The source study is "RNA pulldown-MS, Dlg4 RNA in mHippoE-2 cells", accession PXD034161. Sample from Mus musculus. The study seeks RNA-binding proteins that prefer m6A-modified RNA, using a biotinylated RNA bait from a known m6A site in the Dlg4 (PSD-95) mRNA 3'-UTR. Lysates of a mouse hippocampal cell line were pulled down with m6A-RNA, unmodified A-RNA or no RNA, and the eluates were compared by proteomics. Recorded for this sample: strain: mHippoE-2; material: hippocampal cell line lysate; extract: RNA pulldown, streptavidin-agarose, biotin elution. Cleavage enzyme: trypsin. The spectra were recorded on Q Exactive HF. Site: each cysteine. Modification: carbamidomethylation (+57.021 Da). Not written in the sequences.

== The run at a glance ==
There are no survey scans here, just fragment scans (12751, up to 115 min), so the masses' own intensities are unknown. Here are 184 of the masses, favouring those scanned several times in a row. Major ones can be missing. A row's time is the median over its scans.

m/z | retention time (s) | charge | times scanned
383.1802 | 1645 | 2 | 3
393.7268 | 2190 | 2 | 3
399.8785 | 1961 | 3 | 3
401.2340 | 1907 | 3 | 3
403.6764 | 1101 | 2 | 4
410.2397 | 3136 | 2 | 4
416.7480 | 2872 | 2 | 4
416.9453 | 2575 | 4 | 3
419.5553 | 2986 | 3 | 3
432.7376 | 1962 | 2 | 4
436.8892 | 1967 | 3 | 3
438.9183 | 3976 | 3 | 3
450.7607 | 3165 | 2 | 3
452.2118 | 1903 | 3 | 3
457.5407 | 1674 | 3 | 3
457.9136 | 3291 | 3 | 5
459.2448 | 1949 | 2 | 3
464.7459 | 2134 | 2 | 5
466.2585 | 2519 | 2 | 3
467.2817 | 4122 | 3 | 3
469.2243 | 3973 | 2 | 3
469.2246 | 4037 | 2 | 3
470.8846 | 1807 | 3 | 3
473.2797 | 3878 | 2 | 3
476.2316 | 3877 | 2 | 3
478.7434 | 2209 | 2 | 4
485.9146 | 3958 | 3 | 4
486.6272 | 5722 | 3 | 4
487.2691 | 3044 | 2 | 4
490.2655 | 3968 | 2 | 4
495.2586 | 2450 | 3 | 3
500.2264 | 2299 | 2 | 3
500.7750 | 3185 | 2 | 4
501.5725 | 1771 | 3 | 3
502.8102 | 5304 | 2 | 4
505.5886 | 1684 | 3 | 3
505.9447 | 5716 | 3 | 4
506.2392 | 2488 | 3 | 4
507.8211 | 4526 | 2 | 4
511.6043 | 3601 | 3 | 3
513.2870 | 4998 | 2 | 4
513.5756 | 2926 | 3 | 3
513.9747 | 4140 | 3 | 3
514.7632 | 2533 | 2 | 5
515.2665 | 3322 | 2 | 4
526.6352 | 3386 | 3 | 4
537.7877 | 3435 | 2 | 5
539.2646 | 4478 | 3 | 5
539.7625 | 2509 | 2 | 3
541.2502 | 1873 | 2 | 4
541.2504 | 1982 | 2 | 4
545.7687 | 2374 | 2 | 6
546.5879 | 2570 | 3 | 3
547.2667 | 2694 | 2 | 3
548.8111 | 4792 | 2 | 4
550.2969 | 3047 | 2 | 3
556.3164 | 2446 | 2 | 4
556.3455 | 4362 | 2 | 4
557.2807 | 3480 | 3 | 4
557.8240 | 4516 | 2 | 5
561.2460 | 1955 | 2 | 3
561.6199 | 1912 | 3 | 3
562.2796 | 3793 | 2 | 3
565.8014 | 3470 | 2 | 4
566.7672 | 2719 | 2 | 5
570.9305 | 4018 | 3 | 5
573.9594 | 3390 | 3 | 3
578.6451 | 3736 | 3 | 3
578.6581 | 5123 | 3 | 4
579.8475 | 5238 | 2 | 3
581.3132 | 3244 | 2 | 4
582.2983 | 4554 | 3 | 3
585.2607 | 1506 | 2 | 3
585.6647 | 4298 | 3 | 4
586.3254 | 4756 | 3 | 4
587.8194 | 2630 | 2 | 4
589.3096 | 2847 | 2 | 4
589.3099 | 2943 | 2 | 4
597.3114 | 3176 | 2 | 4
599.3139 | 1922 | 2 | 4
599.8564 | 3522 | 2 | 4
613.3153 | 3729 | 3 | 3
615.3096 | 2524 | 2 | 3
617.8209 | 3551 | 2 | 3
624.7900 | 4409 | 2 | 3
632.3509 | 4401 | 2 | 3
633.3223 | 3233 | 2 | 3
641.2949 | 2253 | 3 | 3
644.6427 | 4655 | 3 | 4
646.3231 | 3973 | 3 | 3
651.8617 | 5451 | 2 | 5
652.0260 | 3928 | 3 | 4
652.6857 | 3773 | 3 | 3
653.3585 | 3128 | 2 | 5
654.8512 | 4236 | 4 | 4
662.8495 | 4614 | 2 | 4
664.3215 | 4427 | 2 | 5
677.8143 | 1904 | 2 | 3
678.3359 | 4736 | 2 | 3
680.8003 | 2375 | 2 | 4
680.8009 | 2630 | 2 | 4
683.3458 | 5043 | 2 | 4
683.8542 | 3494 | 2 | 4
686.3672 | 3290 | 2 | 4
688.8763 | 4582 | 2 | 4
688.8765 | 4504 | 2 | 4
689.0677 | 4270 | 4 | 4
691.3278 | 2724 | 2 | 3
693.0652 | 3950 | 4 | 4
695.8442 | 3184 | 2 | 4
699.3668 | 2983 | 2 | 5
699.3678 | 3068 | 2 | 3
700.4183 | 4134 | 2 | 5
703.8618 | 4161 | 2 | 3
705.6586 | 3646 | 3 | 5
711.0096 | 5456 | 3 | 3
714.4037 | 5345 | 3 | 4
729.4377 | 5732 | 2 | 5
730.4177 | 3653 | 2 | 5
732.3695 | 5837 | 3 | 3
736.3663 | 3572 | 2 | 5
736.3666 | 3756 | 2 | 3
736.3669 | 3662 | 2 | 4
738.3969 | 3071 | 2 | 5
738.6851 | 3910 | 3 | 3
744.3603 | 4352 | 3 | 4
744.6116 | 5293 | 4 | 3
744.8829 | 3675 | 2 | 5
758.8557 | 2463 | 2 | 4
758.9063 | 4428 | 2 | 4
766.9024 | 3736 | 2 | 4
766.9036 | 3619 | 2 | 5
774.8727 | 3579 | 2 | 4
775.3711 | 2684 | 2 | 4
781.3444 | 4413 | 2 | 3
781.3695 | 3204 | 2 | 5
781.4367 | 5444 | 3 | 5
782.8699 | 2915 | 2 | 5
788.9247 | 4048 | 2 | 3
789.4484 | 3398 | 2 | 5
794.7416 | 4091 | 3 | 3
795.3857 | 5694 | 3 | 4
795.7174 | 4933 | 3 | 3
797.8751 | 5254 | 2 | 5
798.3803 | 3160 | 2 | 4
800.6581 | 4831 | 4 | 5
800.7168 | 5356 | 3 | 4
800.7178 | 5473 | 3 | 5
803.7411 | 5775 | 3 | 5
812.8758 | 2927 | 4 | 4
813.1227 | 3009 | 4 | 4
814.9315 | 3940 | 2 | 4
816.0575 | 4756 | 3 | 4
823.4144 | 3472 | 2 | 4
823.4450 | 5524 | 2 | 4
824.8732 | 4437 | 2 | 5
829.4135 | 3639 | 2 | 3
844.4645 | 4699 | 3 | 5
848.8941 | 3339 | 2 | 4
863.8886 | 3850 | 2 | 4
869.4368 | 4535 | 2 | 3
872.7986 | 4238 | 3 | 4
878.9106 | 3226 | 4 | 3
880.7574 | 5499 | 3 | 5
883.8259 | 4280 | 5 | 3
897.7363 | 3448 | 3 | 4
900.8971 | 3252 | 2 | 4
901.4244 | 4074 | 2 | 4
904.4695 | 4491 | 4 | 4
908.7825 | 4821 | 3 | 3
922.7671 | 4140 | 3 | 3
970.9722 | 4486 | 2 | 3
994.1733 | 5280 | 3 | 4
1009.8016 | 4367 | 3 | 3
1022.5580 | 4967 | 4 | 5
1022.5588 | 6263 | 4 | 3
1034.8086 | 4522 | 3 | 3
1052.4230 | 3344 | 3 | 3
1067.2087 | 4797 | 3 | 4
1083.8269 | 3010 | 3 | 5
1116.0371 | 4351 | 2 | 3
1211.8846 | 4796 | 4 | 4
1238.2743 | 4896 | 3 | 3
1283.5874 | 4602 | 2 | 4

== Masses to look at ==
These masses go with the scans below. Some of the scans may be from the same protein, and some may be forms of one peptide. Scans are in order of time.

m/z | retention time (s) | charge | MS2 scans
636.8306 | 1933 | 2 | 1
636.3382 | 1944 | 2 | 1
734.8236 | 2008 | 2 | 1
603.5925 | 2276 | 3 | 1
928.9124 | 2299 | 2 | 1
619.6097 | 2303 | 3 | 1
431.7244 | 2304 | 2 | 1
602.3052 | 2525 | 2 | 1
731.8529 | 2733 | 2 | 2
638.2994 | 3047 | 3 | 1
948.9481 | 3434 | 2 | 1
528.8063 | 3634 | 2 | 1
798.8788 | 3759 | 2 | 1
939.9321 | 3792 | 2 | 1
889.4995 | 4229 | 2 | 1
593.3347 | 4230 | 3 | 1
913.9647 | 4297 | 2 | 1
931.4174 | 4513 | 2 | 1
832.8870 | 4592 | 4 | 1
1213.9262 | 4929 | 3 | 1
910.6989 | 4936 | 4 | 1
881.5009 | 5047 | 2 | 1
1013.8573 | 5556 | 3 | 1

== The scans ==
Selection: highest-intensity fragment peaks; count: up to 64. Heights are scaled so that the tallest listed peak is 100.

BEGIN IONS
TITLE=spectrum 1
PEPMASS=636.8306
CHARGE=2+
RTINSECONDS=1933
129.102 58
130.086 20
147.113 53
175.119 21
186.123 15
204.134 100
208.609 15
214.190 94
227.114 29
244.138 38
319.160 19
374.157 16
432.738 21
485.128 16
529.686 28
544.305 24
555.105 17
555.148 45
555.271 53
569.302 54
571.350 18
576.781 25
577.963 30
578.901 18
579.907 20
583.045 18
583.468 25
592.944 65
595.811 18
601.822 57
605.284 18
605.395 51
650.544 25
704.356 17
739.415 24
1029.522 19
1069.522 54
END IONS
Suggested sequence: SRPLN[Deamidated]AVSQDGK
Confidence in the match: 0.98
Source protein: Y-box-binding protein 3 (Ybx3, Q9JKB3)
Fragment ions: {"129.102": "y1-H2O", "130.086": "y1-NH3", "147.113": "y1", "186.123": "y2-H2O", "204.134": "y2", "227.114": "b2-NH3", "244.138": "b2", "319.160": "y3", "569.302": "b5", "704.356": "y7", "739.415": "b7", "1029.522": "y10", "1069.522": "b10"}

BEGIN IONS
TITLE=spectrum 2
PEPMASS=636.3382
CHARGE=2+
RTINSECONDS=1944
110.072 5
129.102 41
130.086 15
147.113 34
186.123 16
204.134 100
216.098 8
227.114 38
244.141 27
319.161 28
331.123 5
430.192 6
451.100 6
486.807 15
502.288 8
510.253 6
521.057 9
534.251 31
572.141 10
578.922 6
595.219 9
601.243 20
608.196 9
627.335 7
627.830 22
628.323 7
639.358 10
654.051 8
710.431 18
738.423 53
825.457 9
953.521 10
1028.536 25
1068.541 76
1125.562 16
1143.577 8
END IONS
Compared with scan 1, the neutral mass is about 0.98 Da lighter. Recurring here: scan 1's b2, y1, y2 and y3. Shifted by that mass: scan 1's b7 to 738.423, b10 to 1068.541, y10 to 1028.536.
Suggested sequence: SRPLNAVSQDGK
Confidence in the match: 0.99
Source protein: Y-box-binding protein 3 (Ybx3, Q9JKB3)
Fragment ions: {"129.102": "y1-H2O", "130.086": "y1-NH3", "147.113": "y1", "186.123": "y2-H2O", "204.134": "y2", "216.098": "SQ internal", "227.114": "b2-NH3", "244.141": "b2", "319.161": "y3", "331.123": "SQD internal", "430.192": "y4-NH3", "534.251": "y5", "627.335": "precursor-H2O^2", "627.830": "precursor-NH3^2", "639.358": "b6", "710.431": "a7", "738.423": "b7", "825.457": "b8", "953.521": "b9", "1028.536": "y10", "1068.541": "b10", "1125.562": "b11"}

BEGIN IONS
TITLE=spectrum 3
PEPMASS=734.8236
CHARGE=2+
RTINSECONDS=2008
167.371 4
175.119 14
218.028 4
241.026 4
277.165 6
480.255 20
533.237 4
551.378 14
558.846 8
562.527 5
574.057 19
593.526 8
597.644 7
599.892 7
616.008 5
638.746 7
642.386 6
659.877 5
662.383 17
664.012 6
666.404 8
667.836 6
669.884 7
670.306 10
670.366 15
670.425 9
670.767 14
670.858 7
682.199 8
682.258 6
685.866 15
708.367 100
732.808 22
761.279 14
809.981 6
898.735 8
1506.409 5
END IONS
Suggested sequence: SNGCPQCGKAFSR
Confidence in the match: 0.60
Competing matches: something unlisted (0.40)
Source protein: Zinc finger protein 382 (Znf382, B2RXC5), if the peptide is right
Fragment ions: {"175.119": "y1", "480.255": "y4"}

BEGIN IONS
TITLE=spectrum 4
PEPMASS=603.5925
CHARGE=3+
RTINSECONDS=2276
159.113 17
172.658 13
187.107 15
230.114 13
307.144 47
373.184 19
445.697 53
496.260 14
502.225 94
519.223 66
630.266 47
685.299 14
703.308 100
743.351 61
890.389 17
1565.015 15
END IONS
Suggested sequence: CREPSLM[Oxidation]ESPSPDCK
Confidence in the match: 0.90
Source protein: Protein Smaug homolog 1 (Samd4a, Q8CBY1)
Fragment ions: {"307.144": "y2", "445.697": "b7^2", "519.223": "y4", "630.266": "b5", "685.299": "y6-H2O", "703.308": "y6", "743.351": "b6", "890.389": "b7"}

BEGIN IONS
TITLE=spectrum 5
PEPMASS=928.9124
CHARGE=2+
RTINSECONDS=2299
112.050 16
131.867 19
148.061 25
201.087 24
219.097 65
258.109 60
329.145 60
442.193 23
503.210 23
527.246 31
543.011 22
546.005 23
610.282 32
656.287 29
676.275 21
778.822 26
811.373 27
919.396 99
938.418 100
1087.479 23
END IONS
Suggested sequence: AGEAPTENPAPATEQSSAE
Confidence in the match: 0.90
Source protein: Y-box-binding protein 3 (Ybx3, Q9JKB3)
Fragment ions: {"148.061": "y1", "201.087": "y2-H2O", "219.097": "y2", "258.109": "b3", "329.145": "b4", "442.193": "PTEN internal", "503.210": "y5-H2O", "527.246": "b6", "610.282": "PTENPA internal", "656.287": "b7", "919.396": "y9", "938.418": "b10", "1087.479": "y11"}

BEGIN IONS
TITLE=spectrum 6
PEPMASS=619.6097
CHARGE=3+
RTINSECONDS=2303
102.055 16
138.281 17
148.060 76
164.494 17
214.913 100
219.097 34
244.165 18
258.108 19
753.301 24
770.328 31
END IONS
Same neutral mass as scan 5, at another charge and at about the same time. Shared peaks include scan 5's b3, y1 and y2.
Suggested sequence: AGEAPTENPAPATEQSSAE
Confidence in the match: 0.60
Competing matches: something unlisted (0.40)
Source protein: Y-box-binding protein 3 (Ybx3, Q9JKB3), if the peptide is right
Fragment ions: {"102.055": "immonium E", "148.060": "y1", "219.097": "y2", "258.108": "b3", "753.301": "b8-NH3", "770.328": "b8"}

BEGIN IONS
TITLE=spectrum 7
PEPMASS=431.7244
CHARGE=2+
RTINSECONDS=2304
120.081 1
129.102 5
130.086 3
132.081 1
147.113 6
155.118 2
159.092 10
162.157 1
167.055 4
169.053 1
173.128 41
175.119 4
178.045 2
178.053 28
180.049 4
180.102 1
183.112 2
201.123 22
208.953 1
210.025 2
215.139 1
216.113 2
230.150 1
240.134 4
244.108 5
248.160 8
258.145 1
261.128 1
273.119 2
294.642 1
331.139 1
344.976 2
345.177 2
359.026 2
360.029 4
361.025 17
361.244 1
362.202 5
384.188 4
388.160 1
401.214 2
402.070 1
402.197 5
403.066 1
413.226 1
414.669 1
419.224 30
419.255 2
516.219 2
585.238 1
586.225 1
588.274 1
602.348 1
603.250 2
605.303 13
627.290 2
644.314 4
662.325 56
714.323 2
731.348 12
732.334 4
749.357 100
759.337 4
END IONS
Suggested sequence: unknown

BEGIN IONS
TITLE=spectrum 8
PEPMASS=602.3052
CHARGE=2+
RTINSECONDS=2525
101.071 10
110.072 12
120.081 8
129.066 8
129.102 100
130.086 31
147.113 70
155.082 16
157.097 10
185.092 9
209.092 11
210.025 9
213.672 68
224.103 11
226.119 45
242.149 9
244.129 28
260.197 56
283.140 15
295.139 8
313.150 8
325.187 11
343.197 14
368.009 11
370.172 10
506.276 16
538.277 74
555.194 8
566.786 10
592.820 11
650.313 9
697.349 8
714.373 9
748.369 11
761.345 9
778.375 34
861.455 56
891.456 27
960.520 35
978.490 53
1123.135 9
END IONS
Suggested sequence: AGPSLQM[Oxidation]QDLK
Confidence in the match: 0.99
Source protein: Pre-mRNA cleavage complex 2 protein Pcf11 (Pcf11, G3X9Z4)
Fragment ions: {"101.071": "a2", "129.066": "b2", "129.102": "y1-H2O", "130.086": "y1-NH3", "147.113": "y1", "155.082": "GP internal", "157.097": "PS-CO internal", "185.092": "PS internal", "226.119": "b3", "242.149": "LQ internal", "260.197": "y2", "295.139": "b4-H2O", "313.150": "b4", "506.276": "y9-CH4SO^2", "538.277": "y9^2", "566.786": "y10^2", "650.313": "y5", "714.373": "y6-CH4SO", "761.345": "y6-NH3", "778.375": "y6", "891.456": "y7", "978.490": "y8"}

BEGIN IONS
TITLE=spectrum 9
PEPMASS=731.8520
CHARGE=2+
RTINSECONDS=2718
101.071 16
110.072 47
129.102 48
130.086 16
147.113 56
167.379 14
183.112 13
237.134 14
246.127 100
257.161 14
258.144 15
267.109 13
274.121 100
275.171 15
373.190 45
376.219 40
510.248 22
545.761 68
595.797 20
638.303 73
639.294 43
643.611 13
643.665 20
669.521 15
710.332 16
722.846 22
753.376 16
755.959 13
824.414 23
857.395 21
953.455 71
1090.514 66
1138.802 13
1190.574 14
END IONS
Suggested sequence: CLVHEAFTETQK
Confidence in the match: 0.99
Source protein: Protein Smaug homolog 1 (Samd4a, Q8CBY1)
Fragment ions: {"101.071": "immonium Q", "110.072": "immonium H", "129.102": "y1-H2O", "130.086": "y1-NH3", "147.113": "y1", "237.134": "VH internal", "246.127": "a2", "257.161": "y2-H2O", "258.144": "y2-NH3", "267.109": "HE internal", "274.121": "b2", "275.171": "y2", "373.190": "b3", "376.219": "y3", "510.248": "b4", "545.761": "y9^2", "639.294": "b5", "710.332": "b6", "722.846": "precursor-H2O^2", "753.376": "y6", "824.414": "y7", "857.395": "b7", "953.455": "y8", "1090.514": "y9"}

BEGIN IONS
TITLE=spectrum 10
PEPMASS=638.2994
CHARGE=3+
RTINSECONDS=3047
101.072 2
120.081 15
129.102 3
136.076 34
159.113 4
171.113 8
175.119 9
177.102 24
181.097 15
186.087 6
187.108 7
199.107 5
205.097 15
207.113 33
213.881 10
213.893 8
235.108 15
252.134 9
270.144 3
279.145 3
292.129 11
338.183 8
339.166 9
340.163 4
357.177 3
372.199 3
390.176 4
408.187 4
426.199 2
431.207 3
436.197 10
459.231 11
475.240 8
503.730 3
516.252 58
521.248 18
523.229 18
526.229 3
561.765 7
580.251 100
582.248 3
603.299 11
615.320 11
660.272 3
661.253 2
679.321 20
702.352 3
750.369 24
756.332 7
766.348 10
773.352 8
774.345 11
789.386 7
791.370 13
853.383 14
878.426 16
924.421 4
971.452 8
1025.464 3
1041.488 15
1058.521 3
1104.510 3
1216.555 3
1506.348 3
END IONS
Suggested sequence: GFGQSNSLPTASSVGSGM[Oxidation]GR
Confidence in the match: 0.99
Source protein: Protein Smaug homolog 1 (Samd4a, Q8CBY1)
Fragment ions: {"101.072": "immonium Q", "120.081": "immonium F", "159.113": "SV-CO internal", "171.113": "PT-CO internal", "175.119": "y1", "177.102": "a2", "181.097": "PT-H2O internal", "186.087": "GQ internal", "187.108": "SV internal", "199.107": "PT internal", "205.097": "b2", "252.134": "PTA-H2O internal", "270.144": "PTA internal", "340.163": "y7^2", "357.177": "PTAS internal", "372.199": "y4-CH4SO", "390.176": "b4", "436.197": "y4", "459.231": "y5-CH4SO", "516.252": "y6-CH4SO", "523.229": "y5", "561.765": "y12^2", "580.251": "y6", "615.320": "y7-CH4SO", "660.272": "b7-H2O", "661.253": "b7-NH3", "679.321": "y7", "702.352": "y8-CH4SO", "766.348": "y8", "773.352": "b8-H2O", "774.345": "b8-NH3", "789.386": "y9-CH4SO", "791.370": "b8", "853.383": "y9", "924.421": "y10", "971.452": "b10-H2O", "1025.464": "y11", "1058.521": "y12-CH4SO", "1104.510": "y12-H2O", "1216.555": "b13-H2O"}
Another precursor seems to contribute: SFYQFQHYR [z=2] - b2 235.108, y2 338.183, y3 475.240, b4 526.229, y4 603.299, y5 750.369, y6 878.426, y7 1041.488

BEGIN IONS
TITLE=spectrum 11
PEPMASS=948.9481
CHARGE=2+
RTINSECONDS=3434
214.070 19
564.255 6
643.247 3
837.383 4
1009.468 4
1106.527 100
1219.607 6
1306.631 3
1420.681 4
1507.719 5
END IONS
Against scan 10, the neutral mass is about 15.99 Da lighter. Shifted by that mass: that scan's y6 to 564.255, y9 to 837.383, y11 to 1009.468.
Suggested sequence: GFGQSNSLPTASSVGSGMGR
Confidence in the match: 0.90
Source protein: Protein Smaug homolog 1 (Samd4a, Q8CBY1)
Fragment ions: {"564.255": "y6", "837.383": "y9", "1009.468": "y11", "1106.527": "y12", "1219.607": "y13", "1306.631": "y14", "1420.681": "y15", "1507.719": "y16"}

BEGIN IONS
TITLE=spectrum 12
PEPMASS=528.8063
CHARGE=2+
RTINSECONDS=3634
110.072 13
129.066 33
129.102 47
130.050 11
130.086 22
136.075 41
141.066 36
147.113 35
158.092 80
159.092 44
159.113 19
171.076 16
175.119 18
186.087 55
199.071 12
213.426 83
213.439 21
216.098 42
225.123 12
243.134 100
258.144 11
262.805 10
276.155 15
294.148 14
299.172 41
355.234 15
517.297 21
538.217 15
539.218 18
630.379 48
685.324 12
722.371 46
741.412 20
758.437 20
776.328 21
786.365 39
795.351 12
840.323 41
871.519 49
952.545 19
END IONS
Suggested sequence: NALQLLQEK
Confidence in the match: 0.99
Source protein: CST complex subunit STN1 (Stn1, Q8K2X3)
Fragment ions: {"129.102": "y1-H2O", "130.086": "y1-NH3", "147.113": "y1", "158.092": "a2", "186.087": "b2", "258.144": "y2-H2O", "276.155": "y2", "299.172": "b3", "355.234": "LQL internal", "517.297": "y4", "630.379": "y5", "741.412": "y6-NH3", "758.437": "y6", "871.519": "y7"}

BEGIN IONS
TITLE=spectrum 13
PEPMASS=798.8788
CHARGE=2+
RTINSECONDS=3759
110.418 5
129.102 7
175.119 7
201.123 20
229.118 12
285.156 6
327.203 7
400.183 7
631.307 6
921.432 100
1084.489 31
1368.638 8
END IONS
Suggested sequence: VEGNLYPEYLEDR
Confidence in the match: 0.90
Source protein: Cellular tumor antigen p53 (Tp53, P02340)
Fragment ions: {"175.119": "y1", "201.123": "a2", "229.118": "b2", "285.156": "GNL internal", "400.183": "b4", "921.432": "y7", "1084.489": "y8", "1368.638": "y11"}

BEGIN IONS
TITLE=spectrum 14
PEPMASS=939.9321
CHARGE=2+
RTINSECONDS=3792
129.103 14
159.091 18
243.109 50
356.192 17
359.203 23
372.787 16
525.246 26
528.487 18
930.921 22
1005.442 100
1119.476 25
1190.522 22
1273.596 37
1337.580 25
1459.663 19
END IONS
Suggested sequence: QNLWFANPGGSNSM[Oxidation]PSR
Confidence in the match: 0.90
Source protein: Protein Smaug homolog 1 (Samd4a, Q8CBY1)
Fragment ions: {"159.091": "immonium W", "243.109": "b2", "356.192": "b3", "359.203": "y3", "525.246": "b4-NH3", "930.921": "precursor-H2O^2", "1005.442": "y10", "1119.476": "y11", "1190.522": "y12", "1273.596": "y13-CH4SO", "1337.580": "y13", "1459.663": "y14-CH4SO"}

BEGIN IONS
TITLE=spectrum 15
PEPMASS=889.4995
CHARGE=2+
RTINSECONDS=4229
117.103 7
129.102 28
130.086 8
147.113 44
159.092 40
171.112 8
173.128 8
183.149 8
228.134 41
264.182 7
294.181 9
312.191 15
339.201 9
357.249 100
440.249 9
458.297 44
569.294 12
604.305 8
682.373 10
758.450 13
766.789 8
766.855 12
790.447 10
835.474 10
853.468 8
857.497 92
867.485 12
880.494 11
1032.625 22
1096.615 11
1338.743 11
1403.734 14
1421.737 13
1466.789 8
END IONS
Suggested sequence: TPLQELHQM[Oxidation]ILTPIK
Confidence in the match: 0.99
Source protein: Protein Smaug homolog 1 (Samd4a, Q8CBY1)
Fragment ions: {"129.102": "y1-H2O", "130.086": "y1-NH3", "147.113": "y1", "171.112": "a2", "294.181": "b3-H2O", "312.191": "b3", "339.201": "PLQ internal", "357.249": "y3", "440.249": "b4", "458.297": "y4", "569.294": "b5", "604.305": "b10^2", "682.373": "b6", "758.450": "y13-CH4SO^2", "790.447": "y13^2", "857.497": "precursor-CH4SO^2", "880.494": "precursor-H2O^2", "1096.615": "y9", "1338.743": "y11", "1403.734": "b12-H2O", "1421.737": "b12", "1466.789": "y12"}

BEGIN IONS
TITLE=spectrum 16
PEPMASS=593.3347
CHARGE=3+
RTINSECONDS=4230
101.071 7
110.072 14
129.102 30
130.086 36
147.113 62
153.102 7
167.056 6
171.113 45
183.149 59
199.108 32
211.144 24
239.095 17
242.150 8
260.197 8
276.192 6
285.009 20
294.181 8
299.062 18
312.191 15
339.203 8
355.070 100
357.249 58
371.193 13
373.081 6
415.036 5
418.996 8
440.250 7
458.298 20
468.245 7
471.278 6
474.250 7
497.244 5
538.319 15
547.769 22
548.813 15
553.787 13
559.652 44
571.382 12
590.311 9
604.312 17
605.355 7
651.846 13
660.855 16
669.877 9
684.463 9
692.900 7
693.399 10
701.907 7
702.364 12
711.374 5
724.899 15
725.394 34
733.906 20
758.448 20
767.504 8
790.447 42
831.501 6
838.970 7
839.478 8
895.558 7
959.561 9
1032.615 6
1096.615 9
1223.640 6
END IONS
Same neutral mass as scan 15, in a different charge state and at about the same time. Recurring here: scan 15's b3, b4, b10^2, y1, y3, y4, y9 and y13^2.
Suggested sequence: TPLQELHQM[Oxidation]ILTPIK
Confidence in the match: 0.99
Source protein: Protein Smaug homolog 1 (Samd4a, Q8CBY1)
Fragment ions: {"101.071": "immonium Q", "110.072": "immonium H", "129.102": "y1-H2O", "130.086": "y1-NH3", "147.113": "y1", "171.113": "a2", "183.149": "PL-CO internal", "199.108": "b2", "211.144": "PL internal", "242.150": "LQ internal", "260.197": "y2", "294.181": "b3-H2O", "312.191": "b3", "339.203": "PLQ internal", "357.249": "y3", "371.193": "LQE internal", "440.250": "b4", "458.298": "y4", "468.245": "PLQE internal", "471.278": "y8-H2O^2", "474.250": "b8^2", "547.769": "b9^2", "548.813": "y9^2", "559.652": "y14^3", "571.382": "y5", "604.312": "b10^2", "605.355": "y10^2", "651.846": "b11-H2O^2", "660.855": "b11^2", "669.877": "y11^2", "684.463": "y6", "701.907": "y12-CH4SO^2", "702.364": "b12-H2O^2", "711.374": "b12^2", "724.899": "y12-H2O^2", "725.394": "y12-NH3^2", "733.906": "y12^2", "758.448": "y13-CH4SO^2", "767.504": "y7-CH4SO", "790.447": "y13^2", "831.501": "y7", "838.970": "y14^2", "839.478": "y14^2 13C", "895.558": "y8-CH4SO", "959.561": "y8", "1032.615": "y9-CH4SO", "1096.615": "y9"}

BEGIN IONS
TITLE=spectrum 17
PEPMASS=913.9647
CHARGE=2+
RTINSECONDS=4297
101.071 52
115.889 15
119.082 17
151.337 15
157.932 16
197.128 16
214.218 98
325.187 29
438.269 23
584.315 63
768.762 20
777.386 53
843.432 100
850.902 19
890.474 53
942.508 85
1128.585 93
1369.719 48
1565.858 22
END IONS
Suggested sequence: TCPVQLWVSATPPAGSR
Confidence in the match: 0.90
Source protein: Cellular tumor antigen p53 (Tp53, P02340)
Fragment ions: {"101.071": "immonium Q", "197.128": "PV internal", "325.187": "PVQ internal", "438.269": "PVQL internal", "584.315": "y6", "843.432": "y9", "942.508": "y10", "1128.585": "y11", "1369.719": "y13", "1565.858": "y15"}

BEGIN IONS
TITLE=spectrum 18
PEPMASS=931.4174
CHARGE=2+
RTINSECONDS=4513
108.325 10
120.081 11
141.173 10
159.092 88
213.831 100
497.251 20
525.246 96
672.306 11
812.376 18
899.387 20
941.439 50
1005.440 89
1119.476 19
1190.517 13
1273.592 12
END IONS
Against scan 14, the neutral mass is about 17.03 Da lighter. The peaks in common include that scan's y10, y11 and y12.
Suggested sequence: [Gln->pyro-Glu]-QNLWFANPGGSNSM[Oxidation]PSR
Confidence in the match: 0.90
Source protein: Protein Smaug homolog 1 (Samd4a, Q8CBY1)
Fragment ions: {"120.081": "immonium F", "159.092": "immonium W", "497.251": "a4", "525.246": "b4", "672.306": "b5", "941.439": "y10-CH4SO", "1005.440": "y10", "1119.476": "y11", "1190.517": "y12", "1273.592": "y13-CH4SO"}

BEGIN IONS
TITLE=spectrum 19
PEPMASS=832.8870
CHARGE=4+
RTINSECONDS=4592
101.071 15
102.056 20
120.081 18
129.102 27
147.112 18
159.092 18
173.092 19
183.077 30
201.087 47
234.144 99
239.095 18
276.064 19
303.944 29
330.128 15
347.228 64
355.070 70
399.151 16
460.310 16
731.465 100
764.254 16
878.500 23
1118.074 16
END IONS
Suggested sequence: no reliable match

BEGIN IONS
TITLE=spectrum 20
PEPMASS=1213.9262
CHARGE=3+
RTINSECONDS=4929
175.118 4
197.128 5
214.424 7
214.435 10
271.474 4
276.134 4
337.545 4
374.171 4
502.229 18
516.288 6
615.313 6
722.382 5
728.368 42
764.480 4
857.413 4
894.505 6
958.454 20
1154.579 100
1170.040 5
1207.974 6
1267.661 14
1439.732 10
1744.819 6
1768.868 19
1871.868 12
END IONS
Suggested sequence: SLPVHTSPQNM[Oxidation]LM[Oxidation]FQQPEFQLPVTEPDINNR
Confidence in the match: 0.90
Source protein: Protein Smaug homolog 1 (Samd4a, Q8CBY1)
Fragment ions: {"175.118": "y1", "197.128": "PV internal", "276.134": "FQ internal", "374.171": "PEF internal", "502.229": "QPEF internal", "516.288": "y4", "615.313": "PEFQL internal", "722.382": "b7", "728.368": "y6", "857.413": "y7", "958.454": "y8", "1154.579": "y10", "1267.661": "y11", "1768.868": "y15", "1871.868": "b16"}

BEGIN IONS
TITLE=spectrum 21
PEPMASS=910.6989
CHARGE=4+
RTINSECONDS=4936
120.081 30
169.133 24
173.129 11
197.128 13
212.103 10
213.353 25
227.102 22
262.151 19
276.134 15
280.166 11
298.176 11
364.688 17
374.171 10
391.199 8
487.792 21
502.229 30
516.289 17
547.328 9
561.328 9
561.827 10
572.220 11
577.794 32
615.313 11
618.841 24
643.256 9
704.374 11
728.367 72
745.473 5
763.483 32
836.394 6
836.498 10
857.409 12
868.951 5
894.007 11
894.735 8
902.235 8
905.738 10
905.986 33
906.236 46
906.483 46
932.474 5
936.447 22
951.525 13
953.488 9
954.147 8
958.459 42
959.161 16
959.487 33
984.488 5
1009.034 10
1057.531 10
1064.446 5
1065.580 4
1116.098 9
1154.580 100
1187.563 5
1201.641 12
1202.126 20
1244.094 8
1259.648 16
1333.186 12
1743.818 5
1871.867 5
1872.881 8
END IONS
The same neutral mass as scan 20, at another charge and at about the same time. Recurring here: that scan's b16, y4, y6, y7, y8 and y10.
Suggested sequence: SLPVHTSPQNM[Oxidation]LM[Oxidation]FQQPEFQLPVTEPDINNR
Confidence in the match: 0.90
Source protein: Protein Smaug homolog 1 (Samd4a, Q8CBY1)
Fragment ions: {"120.081": "immonium F", "173.129": "a2", "280.166": "b3-H2O", "298.176": "b3", "364.688": "y6^2", "374.171": "PEF internal", "502.229": "QPEF internal", "516.289": "y4", "577.794": "y10^2", "615.313": "PEFQL internal", "704.374": "b7-H2O", "728.367": "y6", "857.409": "y7", "936.447": "b16^2", "958.459": "y8", "1057.531": "y9", "1154.580": "y10", "1743.818": "b15", "1871.867": "b16", "1872.881": "b16 13C"}

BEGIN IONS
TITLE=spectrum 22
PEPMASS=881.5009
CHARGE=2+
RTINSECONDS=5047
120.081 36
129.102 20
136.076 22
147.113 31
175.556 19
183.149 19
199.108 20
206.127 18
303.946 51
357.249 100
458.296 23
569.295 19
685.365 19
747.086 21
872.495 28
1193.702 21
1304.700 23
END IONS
Relative to scan 16, this peptide measures about 16.00 Da lighter. The peaks in common include that scan's b2, y1, y3 and y4.
Suggested sequence: TPLQELHQMILTPIK
Confidence in the match: 0.90
Source protein: Protein Smaug homolog 1 (Samd4a, Q8CBY1)
Fragment ions: {"129.102": "y1-H2O", "147.113": "y1", "199.108": "b2", "357.249": "y3", "458.296": "y4", "569.295": "b5", "872.495": "precursor-H2O^2", "1193.702": "y10", "1304.700": "b11"}

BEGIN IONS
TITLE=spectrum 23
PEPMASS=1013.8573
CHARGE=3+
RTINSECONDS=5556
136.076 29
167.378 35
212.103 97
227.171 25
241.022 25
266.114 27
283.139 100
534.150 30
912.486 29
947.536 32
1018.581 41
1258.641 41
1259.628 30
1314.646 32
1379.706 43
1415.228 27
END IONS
Suggested sequence: NPALQEEEALNNKDNLDLAGLTSLLSEK
Confidence in the match: 0.60
Competing matches: something unlisted (0.40)
Source protein: CST complex subunit STN1 (Stn1, Q8K2X3), if the peptide is right
Fragment ions: {"212.103": "b2", "266.114": "b3-NH3", "283.139": "b3", "947.536": "y9", "1018.581": "y10", "1258.641": "y23^2"}

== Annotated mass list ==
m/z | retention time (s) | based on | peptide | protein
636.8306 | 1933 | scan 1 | SRPLN[Deamidated]AVSQDGK | Ybx3
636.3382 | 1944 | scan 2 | SRPLNAVSQDGK | Ybx3
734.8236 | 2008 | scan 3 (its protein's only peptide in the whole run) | SNGCPQCGKAFSR (uncertain) | Znf382, if the peptide is right (rests on one peptide)
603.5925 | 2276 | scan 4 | CREPSLM[Oxidation]ESPSPDCK | Samd4a
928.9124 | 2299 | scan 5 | AGEAPTENPAPATEQSSAE | Ybx3
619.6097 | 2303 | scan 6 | AGEAPTENPAPATEQSSAE (uncertain) | Ybx3, if the peptide is right
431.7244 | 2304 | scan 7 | no label | -
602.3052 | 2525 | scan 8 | AGPSLQM[Oxidation]QDLK | Pcf11
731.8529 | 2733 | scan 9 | CLVHEAFTETQK | Samd4a
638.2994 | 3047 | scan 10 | GFGQSNSLPTASSVGSGM[Oxidation]GR | Samd4a
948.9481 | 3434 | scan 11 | GFGQSNSLPTASSVGSGMGR | Samd4a
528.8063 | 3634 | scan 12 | NALQLLQEK | Stn1
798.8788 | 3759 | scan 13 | VEGNLYPEYLEDR | Tp53
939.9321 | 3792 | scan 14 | QNLWFANPGGSNSM[Oxidation]PSR | Samd4a
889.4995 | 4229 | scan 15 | TPLQELHQM[Oxidation]ILTPIK | Samd4a
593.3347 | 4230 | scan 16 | TPLQELHQM[Oxidation]ILTPIK | Samd4a
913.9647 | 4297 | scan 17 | TCPVQLWVSATPPAGSR | Tp53
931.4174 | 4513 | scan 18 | [Gln->pyro-Glu]-QNLWFANPGGSNSM[Oxidation]PSR | Samd4a
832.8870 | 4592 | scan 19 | no label | -
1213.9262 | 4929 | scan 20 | SLPVHTSPQNM[Oxidation]LM[Oxidation]FQQPEFQLPVTEPDINNR | Samd4a
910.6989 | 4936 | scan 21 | SLPVHTSPQNM[Oxidation]LM[Oxidation]FQQPEFQLPVTEPDINNR | Samd4a
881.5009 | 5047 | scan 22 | TPLQELHQMILTPIK | Samd4a
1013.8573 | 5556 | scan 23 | NPALQEEEALNNKDNLDLAGLTSLLSEK (uncertain) | Stn1, if the peptide is right

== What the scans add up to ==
- Scans 1, 2 and 5: 2 peptides of Y-box-binding protein 3 (Ybx3, Q9JKB3). These scans cover residues 328-339 and 343-361 of its 361 residues. Scan 6 may belong here too.
- Scans 4, 9, 10, 11, 14, 15, 16, 18, 20, 21 and 22: 6 peptides of Protein Smaug homolog 1 (Samd4a, Q8CBY1). These scans cover residues 402-416, 429-443, 521-532, 567-586, 632-648 and 658-688 of its 711 residues.
- Scans 13 and 17: 2 peptides of Cellular tumor antigen p53 (Tp53, P02340). These scans cover residues 137-153 and 194-206 of its 390 residues.